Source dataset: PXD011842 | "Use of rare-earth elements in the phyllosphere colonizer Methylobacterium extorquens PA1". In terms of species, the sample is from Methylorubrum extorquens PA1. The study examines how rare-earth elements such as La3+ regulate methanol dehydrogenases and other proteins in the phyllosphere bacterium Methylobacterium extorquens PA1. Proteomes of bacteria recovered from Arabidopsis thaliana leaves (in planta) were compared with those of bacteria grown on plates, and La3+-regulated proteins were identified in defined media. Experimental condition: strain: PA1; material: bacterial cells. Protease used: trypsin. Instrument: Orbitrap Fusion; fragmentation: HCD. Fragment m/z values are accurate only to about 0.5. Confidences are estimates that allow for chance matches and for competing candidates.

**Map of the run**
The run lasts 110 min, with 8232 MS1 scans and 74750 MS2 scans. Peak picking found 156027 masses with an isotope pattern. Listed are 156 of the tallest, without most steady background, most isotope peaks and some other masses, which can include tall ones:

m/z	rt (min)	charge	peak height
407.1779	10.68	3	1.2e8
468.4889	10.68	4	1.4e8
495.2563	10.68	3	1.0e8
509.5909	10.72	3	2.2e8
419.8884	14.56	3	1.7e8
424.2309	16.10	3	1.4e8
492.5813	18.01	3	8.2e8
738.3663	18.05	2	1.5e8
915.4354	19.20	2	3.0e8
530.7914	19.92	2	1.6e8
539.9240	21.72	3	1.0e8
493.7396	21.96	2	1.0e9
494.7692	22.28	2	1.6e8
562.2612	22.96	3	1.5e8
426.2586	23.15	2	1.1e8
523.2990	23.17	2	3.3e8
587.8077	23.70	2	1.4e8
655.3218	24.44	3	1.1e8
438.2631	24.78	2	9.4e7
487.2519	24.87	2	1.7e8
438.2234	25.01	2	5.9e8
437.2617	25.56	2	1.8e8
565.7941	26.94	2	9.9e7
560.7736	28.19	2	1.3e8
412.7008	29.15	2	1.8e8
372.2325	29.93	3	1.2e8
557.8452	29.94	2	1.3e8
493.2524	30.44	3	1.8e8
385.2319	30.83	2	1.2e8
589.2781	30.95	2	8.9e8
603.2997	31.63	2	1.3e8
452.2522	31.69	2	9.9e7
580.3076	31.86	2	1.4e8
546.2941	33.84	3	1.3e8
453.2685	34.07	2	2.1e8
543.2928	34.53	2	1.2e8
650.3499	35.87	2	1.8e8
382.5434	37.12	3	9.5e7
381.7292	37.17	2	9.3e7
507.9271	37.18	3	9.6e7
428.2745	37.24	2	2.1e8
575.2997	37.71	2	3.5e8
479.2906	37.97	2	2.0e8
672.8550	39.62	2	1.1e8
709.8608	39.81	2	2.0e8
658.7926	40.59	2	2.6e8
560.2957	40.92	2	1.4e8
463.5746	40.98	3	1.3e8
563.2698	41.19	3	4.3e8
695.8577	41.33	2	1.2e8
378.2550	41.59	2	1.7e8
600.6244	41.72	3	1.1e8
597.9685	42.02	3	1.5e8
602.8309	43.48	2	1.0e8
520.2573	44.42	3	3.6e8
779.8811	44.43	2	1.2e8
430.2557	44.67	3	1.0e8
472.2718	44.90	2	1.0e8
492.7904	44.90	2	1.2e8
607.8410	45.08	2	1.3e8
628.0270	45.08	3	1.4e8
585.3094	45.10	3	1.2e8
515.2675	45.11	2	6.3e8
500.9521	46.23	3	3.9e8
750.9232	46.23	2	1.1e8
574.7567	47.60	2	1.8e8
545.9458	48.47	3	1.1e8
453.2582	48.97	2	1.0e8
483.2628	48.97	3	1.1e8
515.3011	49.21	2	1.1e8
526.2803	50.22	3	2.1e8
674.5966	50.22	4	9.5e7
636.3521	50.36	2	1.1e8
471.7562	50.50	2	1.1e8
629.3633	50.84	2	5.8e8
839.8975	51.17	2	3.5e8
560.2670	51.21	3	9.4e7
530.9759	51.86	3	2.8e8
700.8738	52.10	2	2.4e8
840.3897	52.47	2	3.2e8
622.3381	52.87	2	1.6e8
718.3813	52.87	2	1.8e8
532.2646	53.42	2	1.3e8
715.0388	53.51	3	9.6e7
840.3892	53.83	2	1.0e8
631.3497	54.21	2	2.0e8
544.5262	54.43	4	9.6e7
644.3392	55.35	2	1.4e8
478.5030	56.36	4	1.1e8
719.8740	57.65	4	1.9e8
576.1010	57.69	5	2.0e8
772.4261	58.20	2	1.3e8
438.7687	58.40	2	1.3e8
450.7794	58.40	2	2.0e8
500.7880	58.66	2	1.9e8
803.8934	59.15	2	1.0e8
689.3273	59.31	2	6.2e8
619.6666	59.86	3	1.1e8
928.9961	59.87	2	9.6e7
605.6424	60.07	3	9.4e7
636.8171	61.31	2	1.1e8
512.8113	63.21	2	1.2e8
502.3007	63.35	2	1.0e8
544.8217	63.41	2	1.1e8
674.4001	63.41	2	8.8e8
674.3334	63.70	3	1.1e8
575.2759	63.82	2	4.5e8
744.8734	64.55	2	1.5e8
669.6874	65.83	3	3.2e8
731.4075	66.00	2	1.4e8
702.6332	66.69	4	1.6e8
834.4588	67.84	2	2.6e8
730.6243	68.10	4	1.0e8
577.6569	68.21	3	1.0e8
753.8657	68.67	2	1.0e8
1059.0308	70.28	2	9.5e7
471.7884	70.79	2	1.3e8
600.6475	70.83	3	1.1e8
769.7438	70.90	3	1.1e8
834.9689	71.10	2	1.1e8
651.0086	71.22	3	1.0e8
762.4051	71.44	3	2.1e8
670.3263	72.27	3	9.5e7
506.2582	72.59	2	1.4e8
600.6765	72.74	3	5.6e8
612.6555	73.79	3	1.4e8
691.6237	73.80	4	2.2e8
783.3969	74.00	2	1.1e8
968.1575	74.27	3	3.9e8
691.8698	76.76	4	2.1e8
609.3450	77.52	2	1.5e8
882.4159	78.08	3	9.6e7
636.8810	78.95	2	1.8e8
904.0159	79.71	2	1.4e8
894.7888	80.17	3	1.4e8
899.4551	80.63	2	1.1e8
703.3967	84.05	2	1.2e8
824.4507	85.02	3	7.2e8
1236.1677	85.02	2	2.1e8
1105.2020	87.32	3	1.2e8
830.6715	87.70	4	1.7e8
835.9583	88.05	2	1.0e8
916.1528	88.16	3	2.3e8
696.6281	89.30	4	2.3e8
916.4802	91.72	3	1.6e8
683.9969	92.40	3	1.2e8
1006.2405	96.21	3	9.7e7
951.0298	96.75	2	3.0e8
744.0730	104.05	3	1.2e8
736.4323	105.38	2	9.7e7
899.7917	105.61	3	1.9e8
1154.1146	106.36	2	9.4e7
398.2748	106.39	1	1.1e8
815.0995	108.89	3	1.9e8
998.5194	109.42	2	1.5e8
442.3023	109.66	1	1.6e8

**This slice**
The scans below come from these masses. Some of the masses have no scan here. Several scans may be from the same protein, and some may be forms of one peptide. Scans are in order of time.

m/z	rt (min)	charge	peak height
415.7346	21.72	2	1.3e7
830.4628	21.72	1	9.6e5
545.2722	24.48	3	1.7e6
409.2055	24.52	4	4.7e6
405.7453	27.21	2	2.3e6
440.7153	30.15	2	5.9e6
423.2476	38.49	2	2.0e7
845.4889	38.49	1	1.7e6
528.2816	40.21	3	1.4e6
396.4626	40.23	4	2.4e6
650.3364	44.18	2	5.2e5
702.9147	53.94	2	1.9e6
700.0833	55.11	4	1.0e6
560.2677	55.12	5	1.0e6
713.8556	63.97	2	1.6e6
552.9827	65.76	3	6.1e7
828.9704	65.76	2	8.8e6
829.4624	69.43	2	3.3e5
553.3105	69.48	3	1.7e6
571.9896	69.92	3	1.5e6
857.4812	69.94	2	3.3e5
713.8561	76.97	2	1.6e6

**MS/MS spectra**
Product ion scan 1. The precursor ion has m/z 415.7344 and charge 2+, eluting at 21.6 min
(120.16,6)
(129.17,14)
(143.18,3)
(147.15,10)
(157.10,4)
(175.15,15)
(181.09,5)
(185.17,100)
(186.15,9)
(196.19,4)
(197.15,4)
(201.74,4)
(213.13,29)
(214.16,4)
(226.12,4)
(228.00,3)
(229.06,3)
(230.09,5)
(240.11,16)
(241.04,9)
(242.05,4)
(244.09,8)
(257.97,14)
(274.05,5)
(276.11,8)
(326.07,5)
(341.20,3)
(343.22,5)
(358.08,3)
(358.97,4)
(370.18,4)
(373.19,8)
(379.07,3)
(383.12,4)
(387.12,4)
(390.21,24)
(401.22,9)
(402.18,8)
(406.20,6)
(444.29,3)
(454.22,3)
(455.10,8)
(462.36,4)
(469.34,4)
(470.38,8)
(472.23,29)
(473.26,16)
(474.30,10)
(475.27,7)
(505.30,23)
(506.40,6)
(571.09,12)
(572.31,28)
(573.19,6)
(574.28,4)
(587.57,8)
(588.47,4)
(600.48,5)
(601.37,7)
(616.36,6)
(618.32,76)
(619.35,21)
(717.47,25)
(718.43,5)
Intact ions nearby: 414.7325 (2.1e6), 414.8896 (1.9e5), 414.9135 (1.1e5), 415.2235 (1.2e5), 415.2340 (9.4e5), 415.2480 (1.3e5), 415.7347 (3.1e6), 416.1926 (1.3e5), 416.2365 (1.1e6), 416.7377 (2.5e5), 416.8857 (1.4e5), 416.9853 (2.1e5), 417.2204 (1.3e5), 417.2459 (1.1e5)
Peptide: IVLDNEK - high
From: Small ribosomal subunit protein bS16 (rpsP, A9W0G1, Methylorubrum extorquens)
Fragment ions: 129.17: y(1)-18; 147.15: y(1); 185.17: a(2); 213.13: b(2); 276.11: y(2); 373.19: y(3)-17; 390.21: y(3); 505.30: y(4); 506.40: y(4) isotope; 601.37: y(5)-17; 618.32: y(5); 619.35: y(5) isotope; 717.47: y(6); 718.43: y(6) isotope

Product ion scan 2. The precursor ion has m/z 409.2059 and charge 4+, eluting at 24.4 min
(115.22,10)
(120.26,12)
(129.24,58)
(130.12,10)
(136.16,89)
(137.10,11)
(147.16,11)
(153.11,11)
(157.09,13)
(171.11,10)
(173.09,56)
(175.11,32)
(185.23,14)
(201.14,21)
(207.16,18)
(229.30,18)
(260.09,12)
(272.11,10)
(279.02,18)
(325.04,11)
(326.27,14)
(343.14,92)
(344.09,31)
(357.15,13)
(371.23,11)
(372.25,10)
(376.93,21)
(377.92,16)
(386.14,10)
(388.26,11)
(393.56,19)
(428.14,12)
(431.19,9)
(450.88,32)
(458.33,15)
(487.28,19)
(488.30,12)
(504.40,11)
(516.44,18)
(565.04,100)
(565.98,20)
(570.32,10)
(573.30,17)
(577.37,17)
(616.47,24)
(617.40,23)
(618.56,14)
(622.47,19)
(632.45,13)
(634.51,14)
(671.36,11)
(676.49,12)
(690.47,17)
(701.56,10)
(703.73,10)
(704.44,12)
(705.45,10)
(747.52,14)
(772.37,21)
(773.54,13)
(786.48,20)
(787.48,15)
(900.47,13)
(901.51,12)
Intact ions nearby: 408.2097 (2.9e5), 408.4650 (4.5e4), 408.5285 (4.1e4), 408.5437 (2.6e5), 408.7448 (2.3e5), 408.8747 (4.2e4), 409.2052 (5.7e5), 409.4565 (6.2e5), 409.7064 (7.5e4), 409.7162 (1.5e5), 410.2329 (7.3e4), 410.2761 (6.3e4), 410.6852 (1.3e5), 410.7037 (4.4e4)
Peptide: VGAYDPMKAKDDPAR - very high
From: Small ribosomal subunit protein bS16 (rpsP, A9W0G1, Methylorubrum extorquens)
Fragment ions: 129.24: a(2); 136.16: Imm-Y; 157.09: b(2); 175.11: y(1); 343.14: y(3); 450.88: y(8)^2+; 458.33: y(4) or b(9)-18^2+; 516.44: y(9)^2+; 565.04: y(10)^2+; 573.30: y(5); 622.47: y(11)^2+; 772.37: y(7); 773.54: y(7) isotope; 900.47: y(8)

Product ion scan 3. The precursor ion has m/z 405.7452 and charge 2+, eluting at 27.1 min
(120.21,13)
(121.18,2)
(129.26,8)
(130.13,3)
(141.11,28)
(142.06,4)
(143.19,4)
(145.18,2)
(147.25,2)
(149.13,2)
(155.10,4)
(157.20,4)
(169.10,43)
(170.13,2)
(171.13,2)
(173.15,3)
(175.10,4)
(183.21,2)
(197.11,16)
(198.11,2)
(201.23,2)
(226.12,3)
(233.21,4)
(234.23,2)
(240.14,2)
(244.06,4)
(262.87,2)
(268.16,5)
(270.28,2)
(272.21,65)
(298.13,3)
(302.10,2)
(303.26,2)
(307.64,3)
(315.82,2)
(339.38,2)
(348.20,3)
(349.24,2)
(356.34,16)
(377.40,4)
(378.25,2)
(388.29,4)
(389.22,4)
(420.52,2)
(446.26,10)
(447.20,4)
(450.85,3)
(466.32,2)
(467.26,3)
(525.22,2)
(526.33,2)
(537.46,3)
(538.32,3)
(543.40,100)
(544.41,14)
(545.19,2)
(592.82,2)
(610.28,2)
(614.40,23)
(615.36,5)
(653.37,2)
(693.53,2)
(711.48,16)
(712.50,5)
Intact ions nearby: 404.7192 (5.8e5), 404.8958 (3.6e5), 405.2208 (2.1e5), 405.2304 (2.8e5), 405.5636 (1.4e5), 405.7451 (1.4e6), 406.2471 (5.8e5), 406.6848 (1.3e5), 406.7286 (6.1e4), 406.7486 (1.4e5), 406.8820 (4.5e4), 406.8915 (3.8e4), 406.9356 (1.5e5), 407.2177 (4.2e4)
Peptide: VPAPGLTR - very high
From: N5-carboxyaminoimidazole ribonucleotide synthase (purK, A0AAX3WKE8, Methylorubrum extorquens)
Fragment ions: 157.20: y(1)-18; 169.10: a(2); 175.10: y(1); 197.11: b(2); 240.14: a(3); 268.16: b(3); 272.21: y(5)^2+; 356.34: y(7)^2+; 389.22: y(3); 446.26: y(4); 447.20: y(4) isotope; 526.33: y(5)-17; 543.40: y(5); 544.41: y(5) isotope; 614.40: y(6); 615.36: y(6) isotope; 711.48: y(7); 712.50: y(7) isotope

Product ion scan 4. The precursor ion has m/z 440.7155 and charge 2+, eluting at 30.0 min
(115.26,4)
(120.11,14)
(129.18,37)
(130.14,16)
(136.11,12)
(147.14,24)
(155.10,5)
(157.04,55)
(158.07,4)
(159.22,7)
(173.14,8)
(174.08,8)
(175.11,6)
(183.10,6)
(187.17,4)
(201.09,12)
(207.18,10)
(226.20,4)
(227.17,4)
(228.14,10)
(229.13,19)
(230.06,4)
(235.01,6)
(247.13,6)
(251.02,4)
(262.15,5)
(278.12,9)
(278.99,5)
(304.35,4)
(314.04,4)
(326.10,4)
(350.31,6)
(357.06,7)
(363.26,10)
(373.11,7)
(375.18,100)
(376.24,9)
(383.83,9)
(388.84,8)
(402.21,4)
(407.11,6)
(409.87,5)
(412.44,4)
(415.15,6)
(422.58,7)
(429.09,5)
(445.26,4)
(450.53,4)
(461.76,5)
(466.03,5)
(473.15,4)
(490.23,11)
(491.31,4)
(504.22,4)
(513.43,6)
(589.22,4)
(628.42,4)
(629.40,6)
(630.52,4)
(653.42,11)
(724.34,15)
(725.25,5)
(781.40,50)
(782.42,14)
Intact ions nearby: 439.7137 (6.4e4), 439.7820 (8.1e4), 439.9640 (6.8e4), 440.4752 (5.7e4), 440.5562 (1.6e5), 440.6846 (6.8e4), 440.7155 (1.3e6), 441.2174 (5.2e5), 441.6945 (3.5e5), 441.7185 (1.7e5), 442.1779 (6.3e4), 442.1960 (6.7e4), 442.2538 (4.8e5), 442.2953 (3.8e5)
Peptide: VGAYDPMK - very high
From: Small ribosomal subunit protein bS16 (rpsP, A9W0G1, Methylorubrum extorquens)
Fragment ions: 129.18: a(2); 136.11: Imm-Y; 147.14: y(1); 157.04: b(2); 228.14: b(3); 278.12: y(2); 373.11: b(4)-18; 375.18: y(3); 376.24: y(3) isotope; 490.23: y(4); 491.31: y(4) isotope; 653.42: y(5); 724.34: y(6); 725.25: y(6) isotope; 781.40: y(7); 782.42: y(7) isotope

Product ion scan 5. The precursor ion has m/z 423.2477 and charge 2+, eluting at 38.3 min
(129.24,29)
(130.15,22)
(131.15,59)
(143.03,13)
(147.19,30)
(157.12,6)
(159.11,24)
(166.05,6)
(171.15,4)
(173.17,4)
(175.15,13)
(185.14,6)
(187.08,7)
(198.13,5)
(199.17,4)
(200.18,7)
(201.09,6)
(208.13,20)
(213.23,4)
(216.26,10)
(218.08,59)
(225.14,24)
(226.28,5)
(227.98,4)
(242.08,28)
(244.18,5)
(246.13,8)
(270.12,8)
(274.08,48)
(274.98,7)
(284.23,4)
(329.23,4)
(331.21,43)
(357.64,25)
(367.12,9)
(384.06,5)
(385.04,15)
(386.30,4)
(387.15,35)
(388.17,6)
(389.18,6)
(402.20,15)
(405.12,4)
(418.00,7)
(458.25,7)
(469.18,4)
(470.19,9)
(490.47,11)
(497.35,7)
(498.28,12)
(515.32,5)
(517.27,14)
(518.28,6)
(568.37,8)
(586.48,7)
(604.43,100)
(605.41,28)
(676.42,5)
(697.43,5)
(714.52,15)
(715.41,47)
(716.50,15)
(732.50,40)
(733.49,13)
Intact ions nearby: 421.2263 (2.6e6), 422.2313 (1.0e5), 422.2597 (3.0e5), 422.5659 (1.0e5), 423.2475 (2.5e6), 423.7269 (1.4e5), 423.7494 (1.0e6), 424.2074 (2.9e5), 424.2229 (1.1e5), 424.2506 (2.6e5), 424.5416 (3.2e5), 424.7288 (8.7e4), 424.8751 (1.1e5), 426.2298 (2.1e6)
Peptide: IQSWLAK - very high
From: Small ribosomal subunit protein bS16 (rpsP, A9W0G1, Methylorubrum extorquens)
Fragment ions: 147.19: y(1); 159.11: Imm-W; 200.18: y(2)-18; 218.08: y(2); 225.14: b(2)-17; 242.08: b(2); 329.23: b(3); 331.21: y(3); 498.28: b(4)-17; 515.32: b(4); 517.27: y(4); 518.28: y(4) isotope; 604.43: y(5); 605.41: y(5) isotope; 732.50: y(6); 733.49: y(6) isotope

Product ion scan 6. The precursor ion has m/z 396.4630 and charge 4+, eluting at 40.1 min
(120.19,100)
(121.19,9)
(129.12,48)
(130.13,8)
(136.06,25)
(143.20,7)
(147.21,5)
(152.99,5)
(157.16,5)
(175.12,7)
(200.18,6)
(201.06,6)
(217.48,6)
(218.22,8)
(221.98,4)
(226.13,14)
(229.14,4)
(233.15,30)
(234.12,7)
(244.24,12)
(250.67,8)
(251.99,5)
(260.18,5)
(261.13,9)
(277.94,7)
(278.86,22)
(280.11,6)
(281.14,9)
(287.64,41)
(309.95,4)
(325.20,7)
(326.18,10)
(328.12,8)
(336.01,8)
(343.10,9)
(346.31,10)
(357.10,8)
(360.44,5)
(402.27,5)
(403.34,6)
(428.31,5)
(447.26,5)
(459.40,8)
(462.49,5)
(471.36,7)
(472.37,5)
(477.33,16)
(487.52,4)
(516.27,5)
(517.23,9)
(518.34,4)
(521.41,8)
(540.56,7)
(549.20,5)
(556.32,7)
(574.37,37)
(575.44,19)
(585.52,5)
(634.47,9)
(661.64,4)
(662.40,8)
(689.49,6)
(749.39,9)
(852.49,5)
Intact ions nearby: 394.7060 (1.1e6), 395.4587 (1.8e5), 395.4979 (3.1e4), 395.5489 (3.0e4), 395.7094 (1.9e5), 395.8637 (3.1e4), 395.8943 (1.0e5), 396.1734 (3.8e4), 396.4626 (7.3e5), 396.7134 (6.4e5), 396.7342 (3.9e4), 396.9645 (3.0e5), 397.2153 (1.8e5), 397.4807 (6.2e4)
Peptide: FIDKVGAYDPMKAK - very high
From: Small ribosomal subunit protein bS16 (rpsP, A9W0G1, Methylorubrum extorquens)
Fragment ions: 120.19: Imm-F; 129.12: y(1)-18; 136.06: Imm-Y; 147.21: y(1); 200.18: y(2)-18; 218.22: y(2); 233.15: a(2); 261.13: b(2); 287.64: y(5)^2+; 346.31: y(3); 477.33: y(4); 556.32: y(5)-18; 574.37: y(5); 689.49: y(6); 852.49: y(7)

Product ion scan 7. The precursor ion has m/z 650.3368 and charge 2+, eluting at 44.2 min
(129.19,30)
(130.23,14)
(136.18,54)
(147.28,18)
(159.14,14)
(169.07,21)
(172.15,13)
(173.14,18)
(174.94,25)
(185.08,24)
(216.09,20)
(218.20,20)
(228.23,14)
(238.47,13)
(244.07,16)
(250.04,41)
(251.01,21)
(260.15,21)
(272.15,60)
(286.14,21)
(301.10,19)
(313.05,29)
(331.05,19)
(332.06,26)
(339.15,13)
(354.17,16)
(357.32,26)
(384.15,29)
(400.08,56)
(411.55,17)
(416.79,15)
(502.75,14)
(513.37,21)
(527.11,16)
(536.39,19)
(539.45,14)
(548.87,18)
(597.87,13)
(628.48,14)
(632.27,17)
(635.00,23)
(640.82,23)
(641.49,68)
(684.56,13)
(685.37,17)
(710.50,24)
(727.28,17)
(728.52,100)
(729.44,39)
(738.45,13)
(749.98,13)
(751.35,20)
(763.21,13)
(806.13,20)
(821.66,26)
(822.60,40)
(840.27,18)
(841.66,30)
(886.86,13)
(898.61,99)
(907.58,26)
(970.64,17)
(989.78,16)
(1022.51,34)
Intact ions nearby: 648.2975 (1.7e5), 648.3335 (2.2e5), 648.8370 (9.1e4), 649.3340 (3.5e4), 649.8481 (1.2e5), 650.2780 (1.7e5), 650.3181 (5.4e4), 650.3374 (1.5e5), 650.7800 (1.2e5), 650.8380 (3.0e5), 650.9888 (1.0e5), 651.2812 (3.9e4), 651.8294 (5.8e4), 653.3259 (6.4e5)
Peptide: DGASAGLSGAIQPR - very high
From: N-acetyltransferase (KEC54_01475, A0AAX3WFP1, Methylorubrum extorquens)
Fragment ions: 173.14: b(2); 216.09: a(3); 244.07: b(3); 272.15: y(2); 313.05: b(4)-18; 331.05: b(4); 384.15: b(5)-18; 400.08: y(3); 513.37: y(4); 710.50: y(7)-18; 728.52: y(7); 729.44: y(7) isotope; 841.66: y(8); 898.61: y(9)

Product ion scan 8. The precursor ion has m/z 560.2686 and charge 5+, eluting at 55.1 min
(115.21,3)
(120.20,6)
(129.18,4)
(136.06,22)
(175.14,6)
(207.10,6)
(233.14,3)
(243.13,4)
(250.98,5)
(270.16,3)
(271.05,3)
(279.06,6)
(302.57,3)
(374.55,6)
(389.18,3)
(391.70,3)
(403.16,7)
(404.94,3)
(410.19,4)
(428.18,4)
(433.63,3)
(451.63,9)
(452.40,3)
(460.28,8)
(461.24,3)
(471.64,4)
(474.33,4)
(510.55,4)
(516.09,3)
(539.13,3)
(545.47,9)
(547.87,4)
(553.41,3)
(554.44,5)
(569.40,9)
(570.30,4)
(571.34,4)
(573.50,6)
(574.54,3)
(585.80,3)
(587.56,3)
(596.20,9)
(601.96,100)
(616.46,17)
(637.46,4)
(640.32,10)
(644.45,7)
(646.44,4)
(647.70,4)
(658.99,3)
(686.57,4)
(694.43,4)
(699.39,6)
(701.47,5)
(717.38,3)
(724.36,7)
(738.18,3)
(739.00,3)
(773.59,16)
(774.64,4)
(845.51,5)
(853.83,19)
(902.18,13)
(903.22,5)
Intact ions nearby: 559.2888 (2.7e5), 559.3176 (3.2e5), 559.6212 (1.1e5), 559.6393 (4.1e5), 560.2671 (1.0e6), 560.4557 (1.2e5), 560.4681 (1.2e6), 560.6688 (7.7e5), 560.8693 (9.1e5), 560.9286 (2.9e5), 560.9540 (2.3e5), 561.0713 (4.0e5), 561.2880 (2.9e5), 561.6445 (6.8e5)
Peptide: GPDGTFAAYDPC(+57.02)ANEHRDHILALTR - very high
From: N5-carboxyaminoimidazole ribonucleotide synthase (purK, A0AAX3WKE8, Methylorubrum extorquens)
Fragment ions: 120.20: Imm-F; 136.06: Imm-Y; 175.14: y(1); 270.16: b(3); 389.18: y(3); 410.19: b(5)-18; 428.18: b(5); 460.28: y(4); 461.24: y(4) isotope; 569.40: y(14)^3+; 573.50: y(5); 601.96: y(15)^3+; 616.46: y(10)^2+; 640.32: y(16)^3+; 646.44: b(7); 686.57: y(6); 717.38: b(8); 773.59: y(13)^2+; 853.83: y(14)^2+; 902.18: y(15)^2+

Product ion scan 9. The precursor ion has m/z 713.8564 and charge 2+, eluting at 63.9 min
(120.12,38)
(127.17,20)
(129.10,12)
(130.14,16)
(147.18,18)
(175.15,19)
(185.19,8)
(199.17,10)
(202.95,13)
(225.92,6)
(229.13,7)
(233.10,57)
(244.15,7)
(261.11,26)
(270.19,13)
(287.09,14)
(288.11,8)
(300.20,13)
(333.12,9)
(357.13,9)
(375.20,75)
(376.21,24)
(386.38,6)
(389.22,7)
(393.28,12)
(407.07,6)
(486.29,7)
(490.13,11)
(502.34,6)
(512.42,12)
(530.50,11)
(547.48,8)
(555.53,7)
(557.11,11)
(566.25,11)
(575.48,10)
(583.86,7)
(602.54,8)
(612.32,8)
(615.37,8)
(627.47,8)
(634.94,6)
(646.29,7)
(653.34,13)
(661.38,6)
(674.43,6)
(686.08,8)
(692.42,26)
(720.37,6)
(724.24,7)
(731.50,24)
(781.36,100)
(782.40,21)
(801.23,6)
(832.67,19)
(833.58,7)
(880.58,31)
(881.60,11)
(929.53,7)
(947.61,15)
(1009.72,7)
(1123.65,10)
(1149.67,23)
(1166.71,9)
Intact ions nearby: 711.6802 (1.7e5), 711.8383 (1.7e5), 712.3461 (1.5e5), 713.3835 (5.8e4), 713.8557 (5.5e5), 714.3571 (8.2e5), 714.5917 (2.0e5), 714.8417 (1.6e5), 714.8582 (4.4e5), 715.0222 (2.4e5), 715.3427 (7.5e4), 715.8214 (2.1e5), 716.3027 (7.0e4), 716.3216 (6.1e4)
Relative to scan 4, the neutral mass is about 546.28 Da heavier. Shared peaks include that scan's y(1), y(3), y(4), y(5), y(6) and y(7).
Peptide: FIDK(+43.01)VGAYDPMK - high
From: Small ribosomal subunit protein bS16 (rpsP, A9W0G1, Methylorubrum extorquens)
Fragment ions: 129.10: y(1)-18; 130.14: y(1)-17; 147.18: y(1); 233.10: a(2); 244.15: b(2)-17; 261.11: b(2) or y(2)-17; 357.13: y(3)-18; 375.20: y(3); 376.21: b(3); 490.13: y(4); 547.48: b(4); 583.86: y(10)^2+; 646.29: b(5); 653.34: y(5); 724.24: y(6); 781.36: y(7); 782.40: y(7) isotope; 880.58: y(8); 881.60: y(8) isotope; 1149.67: b(10); 1166.71: y(10)

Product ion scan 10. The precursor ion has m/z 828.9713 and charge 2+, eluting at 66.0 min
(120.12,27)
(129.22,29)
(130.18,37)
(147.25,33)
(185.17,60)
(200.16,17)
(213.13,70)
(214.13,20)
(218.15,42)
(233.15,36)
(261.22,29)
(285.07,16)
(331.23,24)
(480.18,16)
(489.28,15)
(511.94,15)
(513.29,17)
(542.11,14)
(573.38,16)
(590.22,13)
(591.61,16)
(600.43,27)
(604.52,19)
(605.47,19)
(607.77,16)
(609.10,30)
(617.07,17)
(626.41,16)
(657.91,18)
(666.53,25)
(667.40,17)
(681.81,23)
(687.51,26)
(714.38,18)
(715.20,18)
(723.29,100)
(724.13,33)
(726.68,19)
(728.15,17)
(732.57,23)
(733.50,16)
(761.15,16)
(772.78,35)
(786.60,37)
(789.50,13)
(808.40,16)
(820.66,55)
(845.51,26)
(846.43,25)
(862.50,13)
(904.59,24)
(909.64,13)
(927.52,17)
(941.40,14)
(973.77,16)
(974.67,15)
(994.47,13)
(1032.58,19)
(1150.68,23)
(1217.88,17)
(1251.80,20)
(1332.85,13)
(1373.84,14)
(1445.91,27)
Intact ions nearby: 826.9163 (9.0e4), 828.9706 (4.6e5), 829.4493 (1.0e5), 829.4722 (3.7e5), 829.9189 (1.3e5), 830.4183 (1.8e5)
Compared with scan 5, the neutral mass is about 811.45 Da heavier. The peaks in common include scan 5's y(1), y(2) and y(3).
Peptide: IVLDNEKIQSWLAK - very high
From: Small ribosomal subunit protein bS16 (rpsP, A9W0G1, Methylorubrum extorquens)
Fragment ions: 147.25: y(1); 185.17: a(2); 200.16: y(2)-18; 213.13: b(2); 218.15: y(2); 331.23: y(3); 609.10: y(10)^2+; 666.53: y(11)^2+; 714.38: y(6)-18; 723.29: y(12)^2+; 772.78: y(13)^2+; 845.51: y(7)

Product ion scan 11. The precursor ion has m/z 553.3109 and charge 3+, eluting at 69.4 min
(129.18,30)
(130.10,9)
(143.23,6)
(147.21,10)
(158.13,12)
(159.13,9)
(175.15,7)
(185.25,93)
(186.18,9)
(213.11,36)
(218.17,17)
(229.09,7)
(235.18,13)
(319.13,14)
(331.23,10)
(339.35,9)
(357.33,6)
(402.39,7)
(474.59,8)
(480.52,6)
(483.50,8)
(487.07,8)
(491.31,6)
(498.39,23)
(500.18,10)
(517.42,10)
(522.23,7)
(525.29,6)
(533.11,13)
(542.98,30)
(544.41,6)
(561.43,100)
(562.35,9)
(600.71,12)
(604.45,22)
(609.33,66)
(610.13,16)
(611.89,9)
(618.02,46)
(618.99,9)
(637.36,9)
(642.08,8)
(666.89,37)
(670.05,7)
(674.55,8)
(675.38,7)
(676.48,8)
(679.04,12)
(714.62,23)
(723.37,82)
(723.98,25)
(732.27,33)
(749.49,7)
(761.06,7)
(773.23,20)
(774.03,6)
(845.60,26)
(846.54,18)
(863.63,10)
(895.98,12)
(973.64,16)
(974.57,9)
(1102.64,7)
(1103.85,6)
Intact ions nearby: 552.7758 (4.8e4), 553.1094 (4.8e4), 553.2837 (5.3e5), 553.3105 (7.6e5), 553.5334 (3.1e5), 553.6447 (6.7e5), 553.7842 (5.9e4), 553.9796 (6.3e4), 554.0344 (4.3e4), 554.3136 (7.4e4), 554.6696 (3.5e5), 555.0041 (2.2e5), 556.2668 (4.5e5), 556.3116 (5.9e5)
Against scan 10, the neutral mass is about 0.98 Da heavier. Recurring here: that scan's y(1), y(2), y(3), y(7), y(10)^2+, y(11)^2+, y(12)^2+ and y(13)^2+.
Peptide: IVLDN(+0.98)EKIQSWLAK - high
From: Small ribosomal subunit protein bS16 (rpsP, A9W0G1, Methylorubrum extorquens)
Fragment ions: 129.18: y(1)-18; 147.21: y(1); 185.25: a(2); 213.11: b(2); 218.17: y(2); 331.23: y(3); 517.42: y(4); 542.98: y(9)-18^2+; 604.45: y(5); 609.33: y(10)^2+; 666.89: y(11)^2+; 723.37: y(12)^2+; 732.27: y(6); 773.23: y(13)^2+; 845.60: y(7); 973.64: y(8); 974.57: y(8) isotope; 1102.64: y(9)

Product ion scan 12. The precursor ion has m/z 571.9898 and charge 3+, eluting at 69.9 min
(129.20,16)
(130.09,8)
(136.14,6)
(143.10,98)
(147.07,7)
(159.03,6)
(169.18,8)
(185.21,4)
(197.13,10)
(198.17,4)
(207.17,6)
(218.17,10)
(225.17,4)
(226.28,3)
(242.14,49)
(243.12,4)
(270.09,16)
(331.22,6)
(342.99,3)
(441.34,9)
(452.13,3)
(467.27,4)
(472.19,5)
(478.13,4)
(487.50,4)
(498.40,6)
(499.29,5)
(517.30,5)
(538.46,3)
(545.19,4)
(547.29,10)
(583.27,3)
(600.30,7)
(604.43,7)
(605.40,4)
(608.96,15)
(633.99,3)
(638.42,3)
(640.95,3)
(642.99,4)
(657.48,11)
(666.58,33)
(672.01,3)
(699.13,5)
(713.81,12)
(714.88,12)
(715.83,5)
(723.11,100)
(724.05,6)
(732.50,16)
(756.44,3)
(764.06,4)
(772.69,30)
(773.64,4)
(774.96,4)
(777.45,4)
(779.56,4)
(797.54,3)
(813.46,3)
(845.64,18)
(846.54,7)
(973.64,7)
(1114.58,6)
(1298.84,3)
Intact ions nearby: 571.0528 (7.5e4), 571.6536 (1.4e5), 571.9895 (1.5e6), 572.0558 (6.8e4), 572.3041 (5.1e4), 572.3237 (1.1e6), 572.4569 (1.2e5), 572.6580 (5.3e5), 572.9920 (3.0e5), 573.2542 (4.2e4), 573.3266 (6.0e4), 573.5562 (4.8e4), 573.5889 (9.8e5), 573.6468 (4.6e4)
Relative to scan 10, this peptide measures about 57.02 Da heavier. The peaks in common include scan 10's y(1), y(2), y(3), y(7), y(10)^2+, y(11)^2+, y(12)^2+ and y(13)^2+. Moved by the same mass: that scan's b(2) to 270.09.
Peptide: (+57.02)-IVLDNEKIQSWLAK - high
From: Small ribosomal subunit protein bS16 (rpsP, A9W0G1, Methylorubrum extorquens)
Fragment ions: 129.20: y(1)-18; 143.10: a(1); 147.07: y(1); 218.17: y(2); 242.14: a(2); 270.09: b(2); 331.22: y(3); 487.50: y(8)^2+; 498.40: b(4); 517.30: y(4); 547.29: b(9)-18^2+ or b(9)-17^2+; 604.43: y(5); 608.96: y(10)^2+; 657.48: y(11)-18^2+; 666.58: y(11)^2+; 713.81: y(12)-18^2+; 723.11: y(12)^2+; 732.50: y(6); 772.69: y(13)^2+; 845.64: y(7); 846.54: y(7) isotope; 973.64: y(8)

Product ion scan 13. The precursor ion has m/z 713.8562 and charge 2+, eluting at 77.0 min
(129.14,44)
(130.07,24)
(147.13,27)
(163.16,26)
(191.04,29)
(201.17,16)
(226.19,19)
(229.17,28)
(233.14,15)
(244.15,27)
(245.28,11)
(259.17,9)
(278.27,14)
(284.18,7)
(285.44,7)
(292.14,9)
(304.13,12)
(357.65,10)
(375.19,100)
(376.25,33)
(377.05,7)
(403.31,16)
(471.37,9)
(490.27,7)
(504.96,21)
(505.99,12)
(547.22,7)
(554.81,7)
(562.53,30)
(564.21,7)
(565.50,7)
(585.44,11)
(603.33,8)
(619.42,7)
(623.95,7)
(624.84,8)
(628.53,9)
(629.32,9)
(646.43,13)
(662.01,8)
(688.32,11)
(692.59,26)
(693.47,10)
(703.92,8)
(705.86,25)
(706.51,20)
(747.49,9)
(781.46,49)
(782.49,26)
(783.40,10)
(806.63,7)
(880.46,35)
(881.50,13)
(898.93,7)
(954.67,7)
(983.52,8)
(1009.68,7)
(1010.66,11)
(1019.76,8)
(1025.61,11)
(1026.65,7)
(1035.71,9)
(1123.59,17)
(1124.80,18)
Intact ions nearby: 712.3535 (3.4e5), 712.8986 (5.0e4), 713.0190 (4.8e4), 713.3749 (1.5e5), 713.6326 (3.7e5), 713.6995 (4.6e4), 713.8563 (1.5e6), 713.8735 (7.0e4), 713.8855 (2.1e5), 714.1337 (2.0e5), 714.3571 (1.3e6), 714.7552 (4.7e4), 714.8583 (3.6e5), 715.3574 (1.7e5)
The same precursor as scan 9, but 13 min later. A modification may sit on another residue here, which would move the fragments between the two sites. Recurring here: that scan's b(4), b(5), y(1), y(3), y(4), y(7) and y(8).
Peptide: (+43.01)-FIDKVGAYDPMK - high
From: Small ribosomal subunit protein bS16 (rpsP, A9W0G1, Methylorubrum extorquens)
Fragment ions: 129.14: y(1)-18; 147.13: y(1); 163.16: a(1); 191.04: b(1); 278.27: y(2); 304.13: b(2); 375.19: y(3); 376.25: y(3) isotope; 490.27: y(4); 504.96: y(9)^2+; 547.22: b(4); 562.53: y(10)^2+; 646.43: b(5); 781.46: y(7); 782.49: y(7) isotope; 880.46: y(8); 881.50: y(8) isotope; 1123.59: y(10)

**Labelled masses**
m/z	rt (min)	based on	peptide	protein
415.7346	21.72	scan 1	IVLDNEK	rpsP
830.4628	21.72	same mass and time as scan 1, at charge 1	IVLDNEK	rpsP
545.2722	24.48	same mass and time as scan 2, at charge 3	VGAYDPMKAKDDPAR	rpsP
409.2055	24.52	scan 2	VGAYDPMKAKDDPAR	rpsP
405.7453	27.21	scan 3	VPAPGLTR	purK
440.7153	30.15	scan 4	VGAYDPMK	rpsP
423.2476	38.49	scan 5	IQSWLAK	rpsP
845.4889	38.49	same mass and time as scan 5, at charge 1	IQSWLAK	rpsP
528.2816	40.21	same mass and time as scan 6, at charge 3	FIDKVGAYDPMKAK	rpsP
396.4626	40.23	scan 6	FIDKVGAYDPMKAK	rpsP
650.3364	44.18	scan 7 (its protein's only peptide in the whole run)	DGASAGLSGAIQPR	N-acetyltransferase (A0AAX3WFP1) (rests on one peptide)
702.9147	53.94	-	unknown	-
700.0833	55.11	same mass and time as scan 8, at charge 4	GPDGTFAAYDPC(+57.02)ANEHRDHILALTR	purK
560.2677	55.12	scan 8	GPDGTFAAYDPC(+57.02)ANEHRDHILALTR	purK
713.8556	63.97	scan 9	FIDK(+43.01)VGAYDPMK	rpsP
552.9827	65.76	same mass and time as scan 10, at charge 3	IVLDNEKIQSWLAK	rpsP
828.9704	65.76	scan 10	IVLDNEKIQSWLAK	rpsP
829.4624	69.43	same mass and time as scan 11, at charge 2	IVLDN(+0.98)EKIQSWLAK	rpsP
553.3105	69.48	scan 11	IVLDN(+0.98)EKIQSWLAK	rpsP
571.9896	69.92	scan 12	(+57.02)-IVLDNEKIQSWLAK	rpsP
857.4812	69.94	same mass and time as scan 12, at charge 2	(+57.02)-IVLDNEKIQSWLAK	rpsP
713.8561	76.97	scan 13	(+43.01)-FIDKVGAYDPMK	rpsP

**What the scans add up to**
- Scans 1, 2, 4, 5, 6, 9, 10, 11, 12 and 13: 7 peptides of Small ribosomal subunit protein bS16 (rpsP, A9W0G1, Methylorubrum extorquens). These scans cover residues 33-65 of its 120 residues.
- Scans 3 and 8: 2 peptides of N5-carboxyaminoimidazole ribonucleotide synthase (purK, A0AAX3WKE8, Methylorubrum extorquens). These scans cover residues 203-235 of its 370 residues.